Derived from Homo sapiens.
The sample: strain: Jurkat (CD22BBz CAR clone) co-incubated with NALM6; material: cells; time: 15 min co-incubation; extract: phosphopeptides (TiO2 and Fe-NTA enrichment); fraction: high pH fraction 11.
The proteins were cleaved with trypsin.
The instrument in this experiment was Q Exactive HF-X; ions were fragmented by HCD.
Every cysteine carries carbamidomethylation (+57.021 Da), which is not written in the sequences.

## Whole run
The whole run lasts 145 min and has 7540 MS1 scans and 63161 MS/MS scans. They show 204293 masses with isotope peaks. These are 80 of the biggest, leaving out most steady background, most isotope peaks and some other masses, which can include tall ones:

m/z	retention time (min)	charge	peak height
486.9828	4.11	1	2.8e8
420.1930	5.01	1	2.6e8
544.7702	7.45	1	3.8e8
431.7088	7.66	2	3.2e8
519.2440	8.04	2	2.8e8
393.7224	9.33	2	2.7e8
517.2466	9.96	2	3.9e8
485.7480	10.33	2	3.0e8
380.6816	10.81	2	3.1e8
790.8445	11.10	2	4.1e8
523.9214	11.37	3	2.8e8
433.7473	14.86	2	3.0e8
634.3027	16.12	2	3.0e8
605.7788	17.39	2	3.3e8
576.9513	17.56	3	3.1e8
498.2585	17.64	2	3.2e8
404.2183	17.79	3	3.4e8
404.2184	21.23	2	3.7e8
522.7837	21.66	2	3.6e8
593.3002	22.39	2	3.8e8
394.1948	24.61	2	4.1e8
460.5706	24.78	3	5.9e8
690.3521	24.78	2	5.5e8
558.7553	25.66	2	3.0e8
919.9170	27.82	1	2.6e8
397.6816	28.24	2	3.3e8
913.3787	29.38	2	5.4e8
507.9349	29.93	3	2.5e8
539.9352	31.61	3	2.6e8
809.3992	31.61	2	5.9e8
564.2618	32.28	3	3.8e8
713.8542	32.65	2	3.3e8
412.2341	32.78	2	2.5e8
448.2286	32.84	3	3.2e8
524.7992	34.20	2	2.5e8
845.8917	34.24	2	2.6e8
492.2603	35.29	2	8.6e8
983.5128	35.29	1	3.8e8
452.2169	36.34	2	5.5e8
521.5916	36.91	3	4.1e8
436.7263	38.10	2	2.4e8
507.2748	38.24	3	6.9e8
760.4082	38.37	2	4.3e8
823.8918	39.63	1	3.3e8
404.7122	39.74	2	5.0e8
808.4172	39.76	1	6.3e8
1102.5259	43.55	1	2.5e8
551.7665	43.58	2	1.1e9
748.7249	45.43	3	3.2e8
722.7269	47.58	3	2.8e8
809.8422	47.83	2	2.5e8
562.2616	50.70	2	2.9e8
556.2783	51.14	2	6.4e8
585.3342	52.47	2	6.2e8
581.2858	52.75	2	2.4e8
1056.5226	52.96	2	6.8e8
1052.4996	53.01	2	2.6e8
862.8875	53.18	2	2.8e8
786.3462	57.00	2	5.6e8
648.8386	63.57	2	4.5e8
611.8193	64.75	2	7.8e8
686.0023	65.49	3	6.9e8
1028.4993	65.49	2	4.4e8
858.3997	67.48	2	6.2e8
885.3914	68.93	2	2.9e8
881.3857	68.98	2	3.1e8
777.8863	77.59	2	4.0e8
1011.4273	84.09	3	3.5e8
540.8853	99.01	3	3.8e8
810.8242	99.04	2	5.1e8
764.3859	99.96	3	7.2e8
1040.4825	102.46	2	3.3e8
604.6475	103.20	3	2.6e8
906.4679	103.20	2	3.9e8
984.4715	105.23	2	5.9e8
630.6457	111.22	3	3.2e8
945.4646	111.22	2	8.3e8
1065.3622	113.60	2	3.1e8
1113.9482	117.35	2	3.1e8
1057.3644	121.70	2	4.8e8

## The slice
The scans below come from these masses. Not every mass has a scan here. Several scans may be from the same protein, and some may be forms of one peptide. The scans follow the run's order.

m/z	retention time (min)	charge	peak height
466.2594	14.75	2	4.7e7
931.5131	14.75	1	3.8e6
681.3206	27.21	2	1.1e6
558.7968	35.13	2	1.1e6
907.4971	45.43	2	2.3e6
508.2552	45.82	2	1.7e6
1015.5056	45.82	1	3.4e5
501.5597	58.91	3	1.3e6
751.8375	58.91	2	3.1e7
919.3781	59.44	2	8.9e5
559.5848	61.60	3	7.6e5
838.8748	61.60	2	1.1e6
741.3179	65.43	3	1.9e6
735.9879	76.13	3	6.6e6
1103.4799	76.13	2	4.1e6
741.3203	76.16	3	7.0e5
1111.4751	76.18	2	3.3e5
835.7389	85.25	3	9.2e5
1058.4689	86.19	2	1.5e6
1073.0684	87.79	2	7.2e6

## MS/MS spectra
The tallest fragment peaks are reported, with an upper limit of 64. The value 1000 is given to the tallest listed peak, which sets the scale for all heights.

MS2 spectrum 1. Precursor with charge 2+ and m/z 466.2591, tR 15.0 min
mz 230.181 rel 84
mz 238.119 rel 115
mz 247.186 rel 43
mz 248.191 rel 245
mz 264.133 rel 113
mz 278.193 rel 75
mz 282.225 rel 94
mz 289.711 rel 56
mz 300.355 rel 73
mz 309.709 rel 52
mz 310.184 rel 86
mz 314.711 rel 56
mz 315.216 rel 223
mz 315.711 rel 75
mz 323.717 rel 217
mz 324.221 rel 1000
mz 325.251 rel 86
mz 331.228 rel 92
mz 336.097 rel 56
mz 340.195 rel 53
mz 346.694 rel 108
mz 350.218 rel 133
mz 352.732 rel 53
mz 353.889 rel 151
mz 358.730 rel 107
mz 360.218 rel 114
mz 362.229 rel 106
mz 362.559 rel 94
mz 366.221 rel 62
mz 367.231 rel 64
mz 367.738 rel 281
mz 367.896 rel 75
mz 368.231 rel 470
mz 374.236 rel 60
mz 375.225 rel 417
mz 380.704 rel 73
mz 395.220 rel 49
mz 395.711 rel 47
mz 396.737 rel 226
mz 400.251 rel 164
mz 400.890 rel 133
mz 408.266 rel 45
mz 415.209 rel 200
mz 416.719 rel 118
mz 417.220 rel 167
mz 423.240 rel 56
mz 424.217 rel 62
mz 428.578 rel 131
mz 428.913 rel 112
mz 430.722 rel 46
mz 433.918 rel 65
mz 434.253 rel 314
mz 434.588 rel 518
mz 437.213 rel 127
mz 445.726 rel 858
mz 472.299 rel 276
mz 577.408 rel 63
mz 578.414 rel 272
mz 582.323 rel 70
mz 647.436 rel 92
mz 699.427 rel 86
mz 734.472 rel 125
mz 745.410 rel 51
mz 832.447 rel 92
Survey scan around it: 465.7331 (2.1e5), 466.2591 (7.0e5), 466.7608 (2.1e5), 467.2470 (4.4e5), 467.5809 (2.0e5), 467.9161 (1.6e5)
Possible peptides:
1. VSS(ph)PTK(+4)PK(+4) (confidence 0.98)
Labelled peaks:
y2 248.191
y5 578.414
y5^2 289.711
y6 745.410
y7 832.447
y7^2 416.719
y2-18 230.181
y6-98 647.436
y6-98^2 324.221
y7-98 734.472
y7-98^2 367.738
b3-18 336.097
internal PTK(+4) 331.228

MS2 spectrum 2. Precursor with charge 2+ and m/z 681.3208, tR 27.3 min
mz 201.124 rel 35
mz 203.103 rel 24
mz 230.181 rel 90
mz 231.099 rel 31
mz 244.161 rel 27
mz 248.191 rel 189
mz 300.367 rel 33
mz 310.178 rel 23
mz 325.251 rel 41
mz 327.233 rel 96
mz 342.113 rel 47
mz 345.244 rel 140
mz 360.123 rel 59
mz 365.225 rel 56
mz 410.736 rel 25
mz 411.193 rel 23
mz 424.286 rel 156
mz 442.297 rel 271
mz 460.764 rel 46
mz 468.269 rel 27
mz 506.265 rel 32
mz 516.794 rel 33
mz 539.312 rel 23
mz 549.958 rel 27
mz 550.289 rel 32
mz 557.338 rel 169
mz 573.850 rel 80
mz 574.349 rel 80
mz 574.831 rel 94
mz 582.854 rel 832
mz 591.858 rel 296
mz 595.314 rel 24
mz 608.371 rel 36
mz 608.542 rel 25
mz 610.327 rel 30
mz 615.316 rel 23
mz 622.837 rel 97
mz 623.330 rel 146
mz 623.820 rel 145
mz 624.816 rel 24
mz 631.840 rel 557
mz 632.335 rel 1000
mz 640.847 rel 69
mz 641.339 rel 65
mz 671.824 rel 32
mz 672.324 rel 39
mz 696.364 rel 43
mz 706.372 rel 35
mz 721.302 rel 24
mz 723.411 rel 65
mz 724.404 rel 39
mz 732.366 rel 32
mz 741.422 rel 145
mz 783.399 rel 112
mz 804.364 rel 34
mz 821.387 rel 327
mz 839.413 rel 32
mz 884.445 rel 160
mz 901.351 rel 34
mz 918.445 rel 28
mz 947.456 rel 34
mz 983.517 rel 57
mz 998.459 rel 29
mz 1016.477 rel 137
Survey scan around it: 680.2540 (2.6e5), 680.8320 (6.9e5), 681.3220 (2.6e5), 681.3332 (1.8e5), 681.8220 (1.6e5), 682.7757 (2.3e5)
Possible peptides:
1. DLDR(+6)PESQS(ph)PK(+4) (confidence 0.70)
Labelled peaks:
y2 248.191
b4 506.265
b6 732.366
b8 947.456
y2-18 230.181
y8-98^2 460.764
b9-98 1016.477
a2 201.124
parent-98^2 632.335
parent-18^2 672.324

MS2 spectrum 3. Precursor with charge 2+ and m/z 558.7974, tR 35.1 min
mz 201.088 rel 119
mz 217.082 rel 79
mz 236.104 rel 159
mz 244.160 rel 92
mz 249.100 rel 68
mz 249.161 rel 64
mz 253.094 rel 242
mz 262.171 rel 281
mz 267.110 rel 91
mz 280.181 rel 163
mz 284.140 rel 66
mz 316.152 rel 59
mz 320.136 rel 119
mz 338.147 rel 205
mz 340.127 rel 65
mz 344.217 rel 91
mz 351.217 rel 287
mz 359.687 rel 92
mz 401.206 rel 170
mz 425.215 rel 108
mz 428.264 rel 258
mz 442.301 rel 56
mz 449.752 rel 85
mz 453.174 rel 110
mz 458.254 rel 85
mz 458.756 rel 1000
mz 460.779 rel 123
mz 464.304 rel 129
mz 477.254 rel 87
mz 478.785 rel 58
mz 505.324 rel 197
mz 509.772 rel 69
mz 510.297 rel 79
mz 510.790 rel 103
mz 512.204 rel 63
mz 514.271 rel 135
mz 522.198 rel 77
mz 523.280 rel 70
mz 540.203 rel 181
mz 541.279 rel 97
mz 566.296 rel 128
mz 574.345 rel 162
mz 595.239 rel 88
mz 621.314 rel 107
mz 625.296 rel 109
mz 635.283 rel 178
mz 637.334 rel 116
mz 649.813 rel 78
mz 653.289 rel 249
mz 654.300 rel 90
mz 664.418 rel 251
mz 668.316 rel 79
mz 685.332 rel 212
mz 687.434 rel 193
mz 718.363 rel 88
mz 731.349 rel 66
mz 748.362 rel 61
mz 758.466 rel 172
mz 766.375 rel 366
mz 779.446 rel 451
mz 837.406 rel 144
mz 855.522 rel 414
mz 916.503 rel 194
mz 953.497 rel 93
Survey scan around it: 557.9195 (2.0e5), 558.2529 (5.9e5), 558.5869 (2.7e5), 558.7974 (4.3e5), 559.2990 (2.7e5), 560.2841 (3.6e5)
Possible peptides:
1. AEHDSILAEK(+4) (confidence 0.99)
Labelled peaks:
y2 280.181
y3 351.217
y4 464.304
y6 664.418
y7 779.446
y8 916.503
y8^2 458.756
y9^2 523.280
b2 201.088
b3 338.147
b4 453.174
b5 540.203
b6 653.289
b7 766.375
b8 837.406
y2-18 262.171
y8-18^2 449.752
y9-18^2 514.271
b3-18 320.136
b5-18 522.198
b6-18 635.283
b7-18 748.362
a6 625.296
internal EH-18 249.100
internal HD 253.094
internal EH 267.110
internal DSI 316.152
internal HDS 340.127

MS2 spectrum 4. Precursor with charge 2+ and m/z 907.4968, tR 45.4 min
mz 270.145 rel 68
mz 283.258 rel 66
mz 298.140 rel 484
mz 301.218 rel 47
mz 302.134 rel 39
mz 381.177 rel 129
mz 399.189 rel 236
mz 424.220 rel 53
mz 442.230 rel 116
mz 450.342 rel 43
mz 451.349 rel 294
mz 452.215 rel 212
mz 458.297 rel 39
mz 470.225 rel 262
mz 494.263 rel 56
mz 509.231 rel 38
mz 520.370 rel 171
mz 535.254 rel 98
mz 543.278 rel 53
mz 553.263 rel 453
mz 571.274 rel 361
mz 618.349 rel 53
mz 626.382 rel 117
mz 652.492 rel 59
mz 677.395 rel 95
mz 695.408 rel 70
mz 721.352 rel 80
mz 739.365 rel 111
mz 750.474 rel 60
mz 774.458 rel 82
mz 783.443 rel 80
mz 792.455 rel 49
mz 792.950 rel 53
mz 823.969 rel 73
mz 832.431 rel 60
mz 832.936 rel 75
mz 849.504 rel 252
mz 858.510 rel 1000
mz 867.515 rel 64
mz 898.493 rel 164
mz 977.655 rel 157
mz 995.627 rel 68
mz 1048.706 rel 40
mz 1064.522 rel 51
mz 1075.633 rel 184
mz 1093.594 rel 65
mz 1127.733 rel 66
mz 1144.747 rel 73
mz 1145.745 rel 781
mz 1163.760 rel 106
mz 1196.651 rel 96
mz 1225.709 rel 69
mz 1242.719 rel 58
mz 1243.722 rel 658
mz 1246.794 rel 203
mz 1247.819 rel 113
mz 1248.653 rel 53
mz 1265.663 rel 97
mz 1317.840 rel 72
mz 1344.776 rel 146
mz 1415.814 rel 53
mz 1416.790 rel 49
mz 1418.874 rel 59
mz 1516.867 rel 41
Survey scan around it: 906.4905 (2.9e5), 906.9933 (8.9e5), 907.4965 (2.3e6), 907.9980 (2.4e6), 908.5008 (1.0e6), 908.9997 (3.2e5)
Possible peptides: unidentified

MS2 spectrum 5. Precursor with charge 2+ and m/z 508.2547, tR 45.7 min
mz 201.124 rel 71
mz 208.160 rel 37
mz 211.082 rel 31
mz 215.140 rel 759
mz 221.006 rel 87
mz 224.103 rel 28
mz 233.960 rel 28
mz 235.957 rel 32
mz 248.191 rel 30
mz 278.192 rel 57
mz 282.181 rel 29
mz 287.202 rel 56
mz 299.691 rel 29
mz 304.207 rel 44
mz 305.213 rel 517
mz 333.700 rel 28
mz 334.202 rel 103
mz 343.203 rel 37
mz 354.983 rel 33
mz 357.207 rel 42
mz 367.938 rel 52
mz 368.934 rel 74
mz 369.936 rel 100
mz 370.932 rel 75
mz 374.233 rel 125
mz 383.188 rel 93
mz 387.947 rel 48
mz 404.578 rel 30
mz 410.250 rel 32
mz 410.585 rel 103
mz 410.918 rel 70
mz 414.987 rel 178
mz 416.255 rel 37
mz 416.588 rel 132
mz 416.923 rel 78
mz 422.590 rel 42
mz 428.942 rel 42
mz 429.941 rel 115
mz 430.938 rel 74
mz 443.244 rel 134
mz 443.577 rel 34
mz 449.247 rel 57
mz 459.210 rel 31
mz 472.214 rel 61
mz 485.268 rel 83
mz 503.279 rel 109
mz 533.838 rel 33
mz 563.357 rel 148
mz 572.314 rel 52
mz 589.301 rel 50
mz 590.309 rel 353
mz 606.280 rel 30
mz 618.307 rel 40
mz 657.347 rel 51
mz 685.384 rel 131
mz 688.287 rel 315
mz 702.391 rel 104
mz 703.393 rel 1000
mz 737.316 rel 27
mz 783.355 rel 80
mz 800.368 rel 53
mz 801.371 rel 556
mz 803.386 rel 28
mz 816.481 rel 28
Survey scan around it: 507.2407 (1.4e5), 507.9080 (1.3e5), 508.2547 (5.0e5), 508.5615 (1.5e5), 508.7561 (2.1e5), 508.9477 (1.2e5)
Possible peptides:
1. TLLSES(ph)PGK(+4) (confidence 0.99)
Labelled peaks:
y2 208.160
y3 305.213
y4 472.214
y6 688.287
y7 801.371
b2 215.140
y3-18 287.202
y4-98 374.233
y5-98 503.279
y6-98 590.309
y7-98 703.393
y7-18 783.355
y8-98 816.481
internal LS 201.124

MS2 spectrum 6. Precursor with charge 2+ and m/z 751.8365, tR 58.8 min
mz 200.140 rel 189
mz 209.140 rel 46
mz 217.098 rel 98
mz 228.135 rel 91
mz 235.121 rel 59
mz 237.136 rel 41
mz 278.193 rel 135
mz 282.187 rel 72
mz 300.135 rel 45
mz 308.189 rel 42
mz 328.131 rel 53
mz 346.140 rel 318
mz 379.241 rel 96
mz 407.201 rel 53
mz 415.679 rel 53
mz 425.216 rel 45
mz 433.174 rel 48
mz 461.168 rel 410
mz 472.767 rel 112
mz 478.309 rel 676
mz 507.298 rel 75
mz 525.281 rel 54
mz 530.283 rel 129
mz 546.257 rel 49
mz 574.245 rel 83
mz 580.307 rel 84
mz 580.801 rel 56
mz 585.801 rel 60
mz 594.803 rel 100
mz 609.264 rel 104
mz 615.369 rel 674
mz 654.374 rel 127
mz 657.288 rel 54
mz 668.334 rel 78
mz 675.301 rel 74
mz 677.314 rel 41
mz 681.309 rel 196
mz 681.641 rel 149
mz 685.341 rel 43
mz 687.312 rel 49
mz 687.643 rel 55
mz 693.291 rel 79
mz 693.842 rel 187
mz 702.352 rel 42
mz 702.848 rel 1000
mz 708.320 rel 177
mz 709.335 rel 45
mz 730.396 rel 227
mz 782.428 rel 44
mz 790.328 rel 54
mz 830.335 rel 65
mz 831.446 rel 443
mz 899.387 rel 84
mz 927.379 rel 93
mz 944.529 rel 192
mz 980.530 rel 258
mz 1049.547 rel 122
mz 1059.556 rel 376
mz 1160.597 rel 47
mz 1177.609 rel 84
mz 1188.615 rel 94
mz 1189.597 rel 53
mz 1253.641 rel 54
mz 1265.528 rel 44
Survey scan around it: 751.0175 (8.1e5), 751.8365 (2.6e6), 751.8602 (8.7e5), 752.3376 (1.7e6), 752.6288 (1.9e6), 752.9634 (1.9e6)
Possible peptides:
1. S(ph)FEDLTDHPVTR(+6) (confidence 0.99)
Labelled peaks:
y2 282.187
y4 478.309
y5 615.369
y6 730.396
y7 831.446
y8 944.529
y8^2 472.767
y9 1059.556
y9^2 530.283
y10^2 594.803
y11^2 668.334
y10-18^2 585.801
b2-98 217.098
b3-98 346.140
b4-98 461.168
b6-98 675.301
b7-98 790.328
b8-98 927.379
parent-98^2 702.848
internal HP 235.121

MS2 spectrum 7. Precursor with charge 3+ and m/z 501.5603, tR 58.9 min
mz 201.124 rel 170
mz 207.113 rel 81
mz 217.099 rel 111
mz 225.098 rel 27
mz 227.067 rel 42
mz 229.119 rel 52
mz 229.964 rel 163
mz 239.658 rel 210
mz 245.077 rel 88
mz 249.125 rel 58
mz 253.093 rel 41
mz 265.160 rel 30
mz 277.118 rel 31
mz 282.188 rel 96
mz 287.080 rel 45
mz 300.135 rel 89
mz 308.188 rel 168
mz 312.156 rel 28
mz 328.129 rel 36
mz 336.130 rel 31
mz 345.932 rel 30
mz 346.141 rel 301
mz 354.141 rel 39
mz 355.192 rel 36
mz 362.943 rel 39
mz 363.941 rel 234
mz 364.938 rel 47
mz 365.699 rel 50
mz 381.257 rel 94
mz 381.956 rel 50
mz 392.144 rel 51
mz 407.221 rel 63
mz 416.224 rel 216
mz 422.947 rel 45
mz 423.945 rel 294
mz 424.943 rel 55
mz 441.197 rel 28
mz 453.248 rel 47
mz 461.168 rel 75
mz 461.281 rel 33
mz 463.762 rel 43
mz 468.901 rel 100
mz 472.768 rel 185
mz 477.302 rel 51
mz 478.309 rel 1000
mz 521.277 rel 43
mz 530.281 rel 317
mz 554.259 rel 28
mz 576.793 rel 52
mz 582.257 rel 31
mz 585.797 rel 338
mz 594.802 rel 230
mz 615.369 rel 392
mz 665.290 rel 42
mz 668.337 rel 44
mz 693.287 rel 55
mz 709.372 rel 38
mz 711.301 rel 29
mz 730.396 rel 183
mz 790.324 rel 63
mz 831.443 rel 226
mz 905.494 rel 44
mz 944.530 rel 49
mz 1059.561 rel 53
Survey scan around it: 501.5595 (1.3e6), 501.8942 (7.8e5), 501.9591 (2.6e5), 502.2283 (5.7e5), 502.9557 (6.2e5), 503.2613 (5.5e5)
Same neutral mass as scan 6, at another charge and at about the same time. Recurring here: scan 6's y6, y7, y8, y8^2, y9, y9^2, y10^2 and y11^2.
Possible peptides:
1. S(ph)FEDLTDHPVTR(+6) (confidence 0.99)
Labelled peaks:
y2 282.188
y3 381.257
y4 478.309
y4^2 239.658
y5 615.369
y5^2 308.188
y6 730.396
y6^2 365.699
y7 831.443
y7^2 416.224
y8 944.530
y8^2 472.768
y9 1059.561
y9^2 530.281
y10^2 594.802
y11^2 668.337
y2-17 265.160
y4-17 461.281
y7-18^2 407.221
y8-18^2 463.762
y9-18^2 521.277
y10-18^2 585.797
b2-98 217.099
b3-98 346.141
b4-98 461.168
b7-98 790.324
a2 287.080
parent-98^3 468.901
internal VT 201.124
internal DH-28 225.098
internal ED-18 227.067
internal DL 229.119
internal ED 245.077
internal FE-28 249.125
internal DH 253.093
internal FE 277.118
internal TDH-18 336.130
internal TDH 354.141
internal FED 392.144

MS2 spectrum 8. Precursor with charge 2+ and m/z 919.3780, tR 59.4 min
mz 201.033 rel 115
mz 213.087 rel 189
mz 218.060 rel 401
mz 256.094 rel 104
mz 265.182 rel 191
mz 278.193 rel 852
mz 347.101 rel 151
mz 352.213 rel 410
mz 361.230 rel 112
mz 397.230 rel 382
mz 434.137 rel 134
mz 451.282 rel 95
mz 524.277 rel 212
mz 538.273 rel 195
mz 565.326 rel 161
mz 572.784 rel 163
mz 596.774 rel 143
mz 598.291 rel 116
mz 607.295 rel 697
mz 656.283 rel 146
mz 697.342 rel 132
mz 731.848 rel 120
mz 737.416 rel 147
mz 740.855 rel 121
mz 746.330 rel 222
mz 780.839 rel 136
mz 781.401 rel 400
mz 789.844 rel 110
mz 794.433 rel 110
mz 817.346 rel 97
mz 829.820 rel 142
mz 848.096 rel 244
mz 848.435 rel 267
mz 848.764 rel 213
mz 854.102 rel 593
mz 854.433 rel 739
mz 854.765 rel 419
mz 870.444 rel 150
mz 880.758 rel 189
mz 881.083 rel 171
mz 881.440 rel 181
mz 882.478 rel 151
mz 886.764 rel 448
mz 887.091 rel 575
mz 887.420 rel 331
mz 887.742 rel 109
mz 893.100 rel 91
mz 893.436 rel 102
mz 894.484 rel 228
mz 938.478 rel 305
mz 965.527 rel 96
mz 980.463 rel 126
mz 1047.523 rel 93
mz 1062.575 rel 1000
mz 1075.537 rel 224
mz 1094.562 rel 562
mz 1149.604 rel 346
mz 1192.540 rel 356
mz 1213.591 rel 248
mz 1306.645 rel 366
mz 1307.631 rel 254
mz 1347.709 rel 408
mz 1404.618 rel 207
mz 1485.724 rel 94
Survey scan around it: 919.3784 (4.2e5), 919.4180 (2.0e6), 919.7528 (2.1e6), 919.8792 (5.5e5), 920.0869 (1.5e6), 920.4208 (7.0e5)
Possible peptides:
1. GCESPDPDSSYALT(ph)PR(+6) (confidence 0.98)
Labelled peaks:
y2 278.193
y7 893.436
y8 980.463
y10 1192.540
y10^2 596.774
y12 1404.618
y13^2 746.330
b2 218.060
b3 347.101
b4 434.137
y3-98 361.230
y8-98 882.478
y10-98 1094.562
y12-98 1306.645
y13-98^2 697.342

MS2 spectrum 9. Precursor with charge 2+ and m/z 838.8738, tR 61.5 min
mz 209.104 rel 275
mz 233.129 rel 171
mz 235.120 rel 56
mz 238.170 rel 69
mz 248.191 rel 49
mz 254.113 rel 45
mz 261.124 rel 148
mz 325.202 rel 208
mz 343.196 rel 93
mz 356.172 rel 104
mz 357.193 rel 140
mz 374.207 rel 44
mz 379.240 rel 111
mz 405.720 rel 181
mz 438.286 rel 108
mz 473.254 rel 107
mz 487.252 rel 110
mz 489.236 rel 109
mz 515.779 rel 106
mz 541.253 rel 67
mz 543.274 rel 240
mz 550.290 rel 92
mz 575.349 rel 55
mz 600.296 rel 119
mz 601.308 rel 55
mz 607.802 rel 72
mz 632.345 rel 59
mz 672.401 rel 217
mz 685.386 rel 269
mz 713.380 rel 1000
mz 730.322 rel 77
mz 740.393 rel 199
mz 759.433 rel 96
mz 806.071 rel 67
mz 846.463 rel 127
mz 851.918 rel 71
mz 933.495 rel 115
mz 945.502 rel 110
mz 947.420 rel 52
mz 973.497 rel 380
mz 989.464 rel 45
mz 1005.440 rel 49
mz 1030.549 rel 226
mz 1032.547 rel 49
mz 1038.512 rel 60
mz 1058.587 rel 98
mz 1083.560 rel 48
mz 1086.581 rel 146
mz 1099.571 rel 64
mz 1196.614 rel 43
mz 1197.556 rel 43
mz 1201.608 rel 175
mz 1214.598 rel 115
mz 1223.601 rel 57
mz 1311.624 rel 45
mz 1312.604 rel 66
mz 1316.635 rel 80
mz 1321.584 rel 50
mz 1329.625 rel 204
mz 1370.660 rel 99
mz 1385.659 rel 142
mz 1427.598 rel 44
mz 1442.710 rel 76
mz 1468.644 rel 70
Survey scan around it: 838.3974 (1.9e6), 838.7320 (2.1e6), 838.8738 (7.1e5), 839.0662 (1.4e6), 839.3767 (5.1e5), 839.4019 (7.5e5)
Possible peptides:
1. AHFNAMFQPSS(ph)PTR(+6) (confidence 0.65)
2. AHFNAMFQPS(ph)SPTR(+6) (confidence 0.20)
The doubt is over which residue is modified.
Labelled peaks (first sequence):
y3 379.240
y6 730.322
y11 1321.584
y12 1468.644
b2 209.104
b3 356.172
b5 541.253
b8 947.420
y6-98 632.345
y9-98 1038.512
y11-98 1223.601
y12-98 1370.660

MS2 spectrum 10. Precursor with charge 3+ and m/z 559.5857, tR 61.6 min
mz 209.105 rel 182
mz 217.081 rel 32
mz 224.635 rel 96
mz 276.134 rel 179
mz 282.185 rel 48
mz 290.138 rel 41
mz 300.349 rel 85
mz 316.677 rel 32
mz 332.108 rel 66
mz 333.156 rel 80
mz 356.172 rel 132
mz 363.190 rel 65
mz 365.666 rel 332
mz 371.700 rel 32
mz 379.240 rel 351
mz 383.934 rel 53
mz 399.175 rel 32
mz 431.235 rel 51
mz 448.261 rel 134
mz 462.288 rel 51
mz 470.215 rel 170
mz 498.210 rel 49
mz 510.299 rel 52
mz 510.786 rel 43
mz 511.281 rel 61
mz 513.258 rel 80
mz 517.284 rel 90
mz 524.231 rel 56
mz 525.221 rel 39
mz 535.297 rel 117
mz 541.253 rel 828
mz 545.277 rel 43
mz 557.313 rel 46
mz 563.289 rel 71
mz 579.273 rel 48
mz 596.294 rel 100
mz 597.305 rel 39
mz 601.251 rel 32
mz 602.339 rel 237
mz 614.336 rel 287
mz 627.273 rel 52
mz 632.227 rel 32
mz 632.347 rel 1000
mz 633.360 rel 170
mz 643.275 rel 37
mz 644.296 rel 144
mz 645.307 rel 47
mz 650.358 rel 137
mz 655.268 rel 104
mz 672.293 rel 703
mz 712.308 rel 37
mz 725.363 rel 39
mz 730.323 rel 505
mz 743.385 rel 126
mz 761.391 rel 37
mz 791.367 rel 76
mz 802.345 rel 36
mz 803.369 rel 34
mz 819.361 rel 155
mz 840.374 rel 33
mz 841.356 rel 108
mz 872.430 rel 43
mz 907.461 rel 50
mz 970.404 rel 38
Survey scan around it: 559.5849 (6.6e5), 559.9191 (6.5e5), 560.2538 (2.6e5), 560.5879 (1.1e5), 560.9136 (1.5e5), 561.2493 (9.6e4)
Possible peptides:
1. AHFNAMFQPSS(ph)PTR(+6) (confidence 0.98)
Labelled peaks:
y2 282.185
y3 379.240
y6 730.323
y6^2 365.666
b2 209.105
b3 356.172
b4 470.215
b5 541.253
b6 672.293
b7 819.361
y4-98 448.261
y4-98^2 224.635
y5-98 535.297
y6-98 632.347
y6-18 712.308
y6-98^2 316.677
y7-18 840.374
y7-17 841.356
b5-17 524.231
b6-17 655.268
a5 513.258
a6 644.296
a7 791.367
internal FQ 276.134
internal FNA 333.156
internal HFN 399.175

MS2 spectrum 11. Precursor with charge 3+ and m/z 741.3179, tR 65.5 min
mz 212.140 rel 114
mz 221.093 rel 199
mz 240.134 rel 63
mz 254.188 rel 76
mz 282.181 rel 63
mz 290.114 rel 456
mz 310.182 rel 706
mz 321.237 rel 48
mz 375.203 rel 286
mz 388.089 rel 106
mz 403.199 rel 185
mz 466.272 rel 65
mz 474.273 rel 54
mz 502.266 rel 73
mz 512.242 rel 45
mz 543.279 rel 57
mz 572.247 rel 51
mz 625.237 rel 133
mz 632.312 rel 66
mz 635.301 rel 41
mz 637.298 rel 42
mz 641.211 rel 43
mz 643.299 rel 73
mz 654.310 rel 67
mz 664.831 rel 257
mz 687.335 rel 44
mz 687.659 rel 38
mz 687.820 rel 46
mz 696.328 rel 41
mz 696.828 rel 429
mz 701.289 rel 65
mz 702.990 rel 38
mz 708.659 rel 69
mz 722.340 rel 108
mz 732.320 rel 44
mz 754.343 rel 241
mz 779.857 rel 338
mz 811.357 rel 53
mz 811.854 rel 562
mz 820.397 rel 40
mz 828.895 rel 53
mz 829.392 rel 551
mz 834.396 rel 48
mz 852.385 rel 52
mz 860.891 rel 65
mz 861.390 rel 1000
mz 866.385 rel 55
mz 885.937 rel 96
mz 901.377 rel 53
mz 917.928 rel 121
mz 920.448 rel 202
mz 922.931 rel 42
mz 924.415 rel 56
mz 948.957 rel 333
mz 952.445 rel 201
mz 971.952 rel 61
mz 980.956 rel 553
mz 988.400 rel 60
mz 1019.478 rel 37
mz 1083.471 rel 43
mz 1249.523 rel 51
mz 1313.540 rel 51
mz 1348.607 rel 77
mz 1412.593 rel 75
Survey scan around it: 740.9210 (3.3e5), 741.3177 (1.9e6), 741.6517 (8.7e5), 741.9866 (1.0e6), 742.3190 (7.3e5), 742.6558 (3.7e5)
Possible peptides:
1. YGS(ph)IVDDER(+6)LSAEEM(ox)DER(+6) (confidence 0.99)
Labelled peaks:
y2 310.182
y4 572.247
y5 701.289
y7 901.377
y8 988.400
y10^2 632.312
y11^2 696.828
y12^2 754.343
y13^2 811.854
y14^2 861.390
y15^2 917.928
b2 221.093
b3 388.089
y9-18 1083.471
y11-64^2 664.831
y11-18^2 687.820
y12-64^2 722.340
y13-64^2 779.857
y14-64^2 829.392
y14-18^2 852.385
y15-64^2 885.937
y16-98^2 952.445
y17-98^2 980.956
b3-98 290.114
b4-98 403.199
b5-98 502.266
b7-98 732.320
b9-98^2 512.242
parent-98^3 708.659

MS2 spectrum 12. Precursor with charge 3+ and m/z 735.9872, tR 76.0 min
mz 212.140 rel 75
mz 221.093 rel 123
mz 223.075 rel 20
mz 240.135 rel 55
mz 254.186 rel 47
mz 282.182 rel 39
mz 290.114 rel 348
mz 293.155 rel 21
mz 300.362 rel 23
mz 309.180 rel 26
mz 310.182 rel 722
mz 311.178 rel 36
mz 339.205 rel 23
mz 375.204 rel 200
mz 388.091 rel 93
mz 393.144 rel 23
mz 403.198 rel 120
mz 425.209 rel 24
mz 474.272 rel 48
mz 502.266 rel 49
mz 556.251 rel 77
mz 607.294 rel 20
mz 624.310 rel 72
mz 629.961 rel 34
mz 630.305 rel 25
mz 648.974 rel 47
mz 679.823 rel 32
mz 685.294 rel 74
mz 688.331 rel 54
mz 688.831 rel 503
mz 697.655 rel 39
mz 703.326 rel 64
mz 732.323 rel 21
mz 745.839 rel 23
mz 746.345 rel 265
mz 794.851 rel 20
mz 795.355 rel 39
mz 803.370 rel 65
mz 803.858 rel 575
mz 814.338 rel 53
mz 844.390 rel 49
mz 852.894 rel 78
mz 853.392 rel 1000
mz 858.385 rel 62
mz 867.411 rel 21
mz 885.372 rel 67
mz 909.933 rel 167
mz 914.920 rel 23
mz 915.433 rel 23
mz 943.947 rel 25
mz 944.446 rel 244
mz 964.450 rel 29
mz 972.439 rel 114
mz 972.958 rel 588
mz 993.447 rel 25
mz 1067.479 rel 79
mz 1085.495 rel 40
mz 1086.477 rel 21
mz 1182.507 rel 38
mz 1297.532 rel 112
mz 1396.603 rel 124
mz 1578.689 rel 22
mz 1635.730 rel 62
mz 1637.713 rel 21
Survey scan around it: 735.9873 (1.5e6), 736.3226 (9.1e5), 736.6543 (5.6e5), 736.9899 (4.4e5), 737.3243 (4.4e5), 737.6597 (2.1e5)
Against scan 11, this peptide measures about 15.99 Da lighter. Recurring here: scan 11's b2, b3 and y2. Moved by the same mass, divided by the ion's charge: that scan's y4 to 556.251, y5 to 685.294, y7 to 885.372, y10^2 to 624.310, y11^2 to 688.831.
Possible peptides:
1. YGS(ph)IVDDER(+6)LSAEEMDER(+6) (confidence 0.99)
Labelled peaks:
y2 310.182
y3 425.209
y4 556.251
y5 685.294
y6 814.338
y7 885.372
y9 1085.495
y10^2 624.310
y11^2 688.831
y12^2 746.345
y13^2 803.858
y14^2 853.392
y15^2 909.933
b2 221.093
b3 388.091
y2-17 293.155
y9-18 1067.479
y11-18^2 679.823
y13-18^2 794.851
y14-18^2 844.390
y16-98^2 944.446
y17-98^2 972.958
b3-98 290.114
b4-98 403.198
b5-98 502.266
b7-98 732.323
parent-98^3 703.326
y13-18^2 iso1 795.355

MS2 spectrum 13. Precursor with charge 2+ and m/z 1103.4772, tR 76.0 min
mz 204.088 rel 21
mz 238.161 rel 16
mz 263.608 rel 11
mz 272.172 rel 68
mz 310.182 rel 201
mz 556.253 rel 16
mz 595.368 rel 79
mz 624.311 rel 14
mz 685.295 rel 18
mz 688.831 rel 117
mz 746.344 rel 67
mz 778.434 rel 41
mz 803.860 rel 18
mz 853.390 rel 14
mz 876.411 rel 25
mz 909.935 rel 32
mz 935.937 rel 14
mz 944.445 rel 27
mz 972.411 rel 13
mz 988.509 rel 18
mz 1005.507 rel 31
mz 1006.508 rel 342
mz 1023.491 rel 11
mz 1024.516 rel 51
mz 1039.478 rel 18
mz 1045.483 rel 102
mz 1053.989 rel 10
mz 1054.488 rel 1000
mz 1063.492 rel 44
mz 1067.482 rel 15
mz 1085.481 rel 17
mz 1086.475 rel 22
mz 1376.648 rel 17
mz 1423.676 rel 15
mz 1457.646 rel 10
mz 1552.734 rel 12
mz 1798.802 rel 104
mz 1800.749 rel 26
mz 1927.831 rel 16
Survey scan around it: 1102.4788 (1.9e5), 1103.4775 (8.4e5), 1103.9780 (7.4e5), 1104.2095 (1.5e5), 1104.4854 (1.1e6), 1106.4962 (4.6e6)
The same neutral mass as scan 12, in a different charge state and at about the same time. The peaks in common include scan 12's y5, y9, y10^2, y11^2, y12^2, y13^2, y14^2 and y15^2.
Possible peptides:
1. YGS(ph)IVDDER(+6)LSAEEMDER(+6) (confidence 0.99)
Labelled peaks:
y2 310.182
y4 556.253
y5 685.295
y8 972.411
y9 1085.481
y10^2 624.311
y11 1376.648
y11^2 688.831
y12^2 746.344
y13^2 803.860
y14^2 853.390
y15^2 909.935
y9-18 1067.482
y16-98^2 944.445
b9-98 1023.491
b13-98 1423.676
b14-98 1552.734
b16-98 1798.802
b17-98 1927.831
parent-98^2 1054.488
y9 iso1 1086.475

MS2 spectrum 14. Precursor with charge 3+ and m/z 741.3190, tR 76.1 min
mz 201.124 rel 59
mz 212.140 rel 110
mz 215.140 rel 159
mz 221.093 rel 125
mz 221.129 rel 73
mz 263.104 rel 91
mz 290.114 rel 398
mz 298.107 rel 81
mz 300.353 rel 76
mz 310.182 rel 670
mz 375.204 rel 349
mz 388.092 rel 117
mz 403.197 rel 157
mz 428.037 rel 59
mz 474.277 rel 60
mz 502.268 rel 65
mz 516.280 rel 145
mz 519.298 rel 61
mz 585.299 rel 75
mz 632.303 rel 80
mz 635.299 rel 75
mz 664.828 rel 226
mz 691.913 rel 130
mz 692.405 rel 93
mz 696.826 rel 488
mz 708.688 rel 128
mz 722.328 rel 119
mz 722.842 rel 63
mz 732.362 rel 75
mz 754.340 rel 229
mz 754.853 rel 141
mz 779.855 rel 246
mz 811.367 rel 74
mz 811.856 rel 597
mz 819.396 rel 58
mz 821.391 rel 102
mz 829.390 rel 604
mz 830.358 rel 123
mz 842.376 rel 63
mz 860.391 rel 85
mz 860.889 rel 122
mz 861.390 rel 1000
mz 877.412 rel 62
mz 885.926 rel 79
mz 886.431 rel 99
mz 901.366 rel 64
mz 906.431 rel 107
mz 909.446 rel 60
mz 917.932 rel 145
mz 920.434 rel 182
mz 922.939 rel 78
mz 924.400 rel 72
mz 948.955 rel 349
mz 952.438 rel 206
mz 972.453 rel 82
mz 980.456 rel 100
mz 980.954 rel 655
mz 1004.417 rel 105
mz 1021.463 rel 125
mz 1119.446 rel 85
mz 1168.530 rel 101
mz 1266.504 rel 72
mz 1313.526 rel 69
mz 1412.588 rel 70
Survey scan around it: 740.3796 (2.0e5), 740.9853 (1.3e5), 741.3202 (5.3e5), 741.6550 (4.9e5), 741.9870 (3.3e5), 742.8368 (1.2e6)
The same precursor as scan 11, but 11 min later. Recurring here: that scan's y2, y7, y10^2, y11^2, y12^2, y13^2, y14^2 and y15^2.
Possible peptides:
1. YGS(ph)IVDDER(+6)LSAEEM(ox)DER(+6) (confidence 0.95)
Labelled peaks:
y2 310.182
y7 901.366
y10^2 632.303
y11^2 696.826
y12^2 754.340
y13^2 811.856
y14^2 861.390
y15^2 917.932
b2 221.093
b3 388.092
y8-64 924.400
y11-64^2 664.828
y13-64^2 779.855
y14-64^2 829.390
y15-64^2 885.926
y16-98^2 952.438
y17-98^2 980.954
b3-98 290.114
b4-98 403.197
b5-98 502.268
internal LS 201.124
y15-64^2 iso1 886.431

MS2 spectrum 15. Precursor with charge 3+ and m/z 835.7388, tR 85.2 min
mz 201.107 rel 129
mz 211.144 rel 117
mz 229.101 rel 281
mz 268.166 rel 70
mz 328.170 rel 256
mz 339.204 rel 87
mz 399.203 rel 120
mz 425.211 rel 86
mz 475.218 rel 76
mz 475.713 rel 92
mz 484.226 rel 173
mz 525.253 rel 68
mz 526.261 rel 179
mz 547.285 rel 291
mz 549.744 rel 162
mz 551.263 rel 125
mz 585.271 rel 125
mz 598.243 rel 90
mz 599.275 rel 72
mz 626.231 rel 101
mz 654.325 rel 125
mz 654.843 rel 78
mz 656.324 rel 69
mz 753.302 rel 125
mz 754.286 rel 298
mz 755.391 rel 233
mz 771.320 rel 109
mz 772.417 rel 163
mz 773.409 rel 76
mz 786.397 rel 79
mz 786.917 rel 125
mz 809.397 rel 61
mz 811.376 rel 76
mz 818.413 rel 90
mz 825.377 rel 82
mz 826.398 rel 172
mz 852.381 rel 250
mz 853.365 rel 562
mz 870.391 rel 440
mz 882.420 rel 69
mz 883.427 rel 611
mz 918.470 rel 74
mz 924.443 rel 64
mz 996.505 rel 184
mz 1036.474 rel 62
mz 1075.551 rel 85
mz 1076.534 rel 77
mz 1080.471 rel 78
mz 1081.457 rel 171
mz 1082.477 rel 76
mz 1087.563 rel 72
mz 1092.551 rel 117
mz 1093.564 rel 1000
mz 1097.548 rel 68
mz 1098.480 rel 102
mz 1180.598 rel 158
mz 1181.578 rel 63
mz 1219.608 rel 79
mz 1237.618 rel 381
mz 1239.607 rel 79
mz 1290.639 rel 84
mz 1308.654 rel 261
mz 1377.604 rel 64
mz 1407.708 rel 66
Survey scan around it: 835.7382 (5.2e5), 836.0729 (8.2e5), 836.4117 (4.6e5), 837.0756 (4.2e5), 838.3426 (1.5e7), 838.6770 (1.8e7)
Possible peptides:
1. QHS(ph)PIQVPMVAGSPLGATQTCNK(+4) (confidence 0.99)
Labelled peaks:
y3 425.211
y4 526.261
y5 654.325
y7 826.398
y8 883.427
y9 996.505
y10 1093.564
y10^2 547.285
y11 1180.598
y12 1237.618
y13 1308.654
y14 1407.708
y16^2 818.413
b6 771.320
b7 870.391
b8^2 484.226
b9 1098.480
b9^2 549.744
b10^2 599.275
y10-18 1075.551
y10-17 1076.534
y12-18 1219.608
y13-18 1290.639
y16-18^2 809.397
b5-17 626.231
b6-18 753.302
b6-17 754.286
b7-98 772.417
b7-18 852.381
b7-17 853.365
b8-18^2 475.218
b8-17^2 475.713
b9-18 1080.471
b9-17 1081.457
internal PM-28 201.107
internal PI 211.144
internal PM 229.101
internal PLG 268.166
internal VPM 328.170
internal PIQ 339.204

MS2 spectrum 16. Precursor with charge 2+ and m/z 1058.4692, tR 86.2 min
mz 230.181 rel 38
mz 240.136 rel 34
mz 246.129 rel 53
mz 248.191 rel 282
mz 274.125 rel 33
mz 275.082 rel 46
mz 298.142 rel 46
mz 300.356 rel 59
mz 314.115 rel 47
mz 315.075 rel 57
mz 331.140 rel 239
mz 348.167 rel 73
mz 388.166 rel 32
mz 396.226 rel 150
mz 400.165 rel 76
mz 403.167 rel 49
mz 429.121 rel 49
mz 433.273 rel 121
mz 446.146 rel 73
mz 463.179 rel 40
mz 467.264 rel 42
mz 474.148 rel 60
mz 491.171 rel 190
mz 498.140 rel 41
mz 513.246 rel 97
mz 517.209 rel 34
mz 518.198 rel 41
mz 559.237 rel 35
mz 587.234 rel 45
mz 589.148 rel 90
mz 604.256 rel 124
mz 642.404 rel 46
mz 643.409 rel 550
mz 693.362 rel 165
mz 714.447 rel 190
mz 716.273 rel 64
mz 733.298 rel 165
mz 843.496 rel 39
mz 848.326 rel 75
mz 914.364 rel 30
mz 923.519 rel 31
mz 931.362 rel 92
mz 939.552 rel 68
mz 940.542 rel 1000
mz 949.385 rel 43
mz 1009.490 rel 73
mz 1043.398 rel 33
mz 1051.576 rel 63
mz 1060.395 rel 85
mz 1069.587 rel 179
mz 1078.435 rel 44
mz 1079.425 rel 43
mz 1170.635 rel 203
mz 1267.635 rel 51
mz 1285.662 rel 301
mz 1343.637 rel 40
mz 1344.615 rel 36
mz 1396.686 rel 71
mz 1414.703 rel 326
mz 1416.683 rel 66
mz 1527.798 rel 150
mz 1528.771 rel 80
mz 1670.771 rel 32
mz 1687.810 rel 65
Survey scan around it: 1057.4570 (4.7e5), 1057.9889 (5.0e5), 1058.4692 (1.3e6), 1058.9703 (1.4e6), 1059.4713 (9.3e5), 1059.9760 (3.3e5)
Possible peptides:
1. S(ph)FNCLEDTEPEAPLGQPK(+4) (confidence 0.99)
Labelled peaks:
y2 248.191
y4 433.273
y6 643.409
y7 714.447
y8 843.496
y9 940.542
y10 1069.587
y11 1170.635
y12 1285.662
y13 1414.703
y14 1527.798
y15 1687.810
b2 315.075
b3 429.121
b4 589.148
y2-18 230.181
y9-17 923.519
y10-18 1051.576
y13-18 1396.686
b3-98 331.140
b4-98 491.171
b5-98 604.256
b6-98 733.298
b7-98 848.326
parent-98^2 1009.490
internal CL-28 246.129
internal CL 274.125
internal NC 275.082
internal PEA 298.142
internal NCL 388.166
internal PLGQ 396.226
internal CLE 403.167
internal NCLE 517.209

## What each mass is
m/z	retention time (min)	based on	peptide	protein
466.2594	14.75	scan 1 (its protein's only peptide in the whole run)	VSS(ph)PTK(+4)PK(+4)	GTF3C2 (rests on one peptide)
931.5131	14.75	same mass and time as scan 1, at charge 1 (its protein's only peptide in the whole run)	VSS(ph)PTK(+4)PK(+4)	GTF3C2 (rests on one peptide)
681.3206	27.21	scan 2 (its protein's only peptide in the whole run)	DLDR(+6)PESQS(ph)PK(+4) (uncertain)	GTF3C2, if the peptide is right (rests on one peptide)
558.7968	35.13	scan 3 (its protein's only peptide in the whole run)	AEHDSILAEK(+4)	TARS1 (rests on one peptide)
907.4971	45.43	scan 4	not assigned	-
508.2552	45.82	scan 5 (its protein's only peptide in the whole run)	TLLSES(ph)PGK(+4)	DICER1 (rests on one peptide)
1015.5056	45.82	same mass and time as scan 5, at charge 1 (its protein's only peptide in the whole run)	TLLSES(ph)PGK(+4)	DICER1 (rests on one peptide)
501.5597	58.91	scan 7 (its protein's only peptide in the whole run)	S(ph)FEDLTDHPVTR(+6)	ADAM17 (rests on one peptide)
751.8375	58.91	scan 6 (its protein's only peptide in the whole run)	S(ph)FEDLTDHPVTR(+6)	ADAM17 (rests on one peptide)
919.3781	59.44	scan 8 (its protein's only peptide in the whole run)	GCESPDPDSSYALT(ph)PR(+6)	MEF2C (rests on one peptide)
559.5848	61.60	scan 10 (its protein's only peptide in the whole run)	AHFNAMFQPSS(ph)PTR(+6)	GTF3C2 (rests on one peptide)
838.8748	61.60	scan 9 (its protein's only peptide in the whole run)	AHFNAMFQPSS(ph)PTR(+6) (site uncertain)	GTF3C2 (rests on one peptide)
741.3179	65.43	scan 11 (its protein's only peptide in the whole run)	YGS(ph)IVDDER(+6)LSAEEM(ox)DER(+6)	IQGAP2 (rests on one peptide)
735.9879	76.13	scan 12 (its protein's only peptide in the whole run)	YGS(ph)IVDDER(+6)LSAEEMDER(+6)	IQGAP2 (rests on one peptide)
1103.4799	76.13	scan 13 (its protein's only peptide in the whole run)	YGS(ph)IVDDER(+6)LSAEEMDER(+6)	IQGAP2 (rests on one peptide)
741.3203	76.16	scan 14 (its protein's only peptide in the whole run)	YGS(ph)IVDDER(+6)LSAEEM(ox)DER(+6)	IQGAP2 (rests on one peptide)
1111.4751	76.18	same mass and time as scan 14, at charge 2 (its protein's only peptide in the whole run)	YGS(ph)IVDDER(+6)LSAEEM(ox)DER(+6)	IQGAP2 (rests on one peptide)
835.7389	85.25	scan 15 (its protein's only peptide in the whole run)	QHS(ph)PIQVPMVAGSPLGATQTCNK(+4)	BANP (rests on one peptide)
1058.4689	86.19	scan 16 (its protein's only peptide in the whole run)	S(ph)FNCLEDTEPEAPLGQPK(+4)	ARAP2 (rests on one peptide)
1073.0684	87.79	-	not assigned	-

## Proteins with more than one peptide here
- Scans 1, 9 and 10: 2 peptides of General transcription factor 3C polypeptide 2 (GTF3C2, Q8WUA4). These scans cover residues 218-225 and 883-896 of its 911 residues. Scan 2 may belong here too.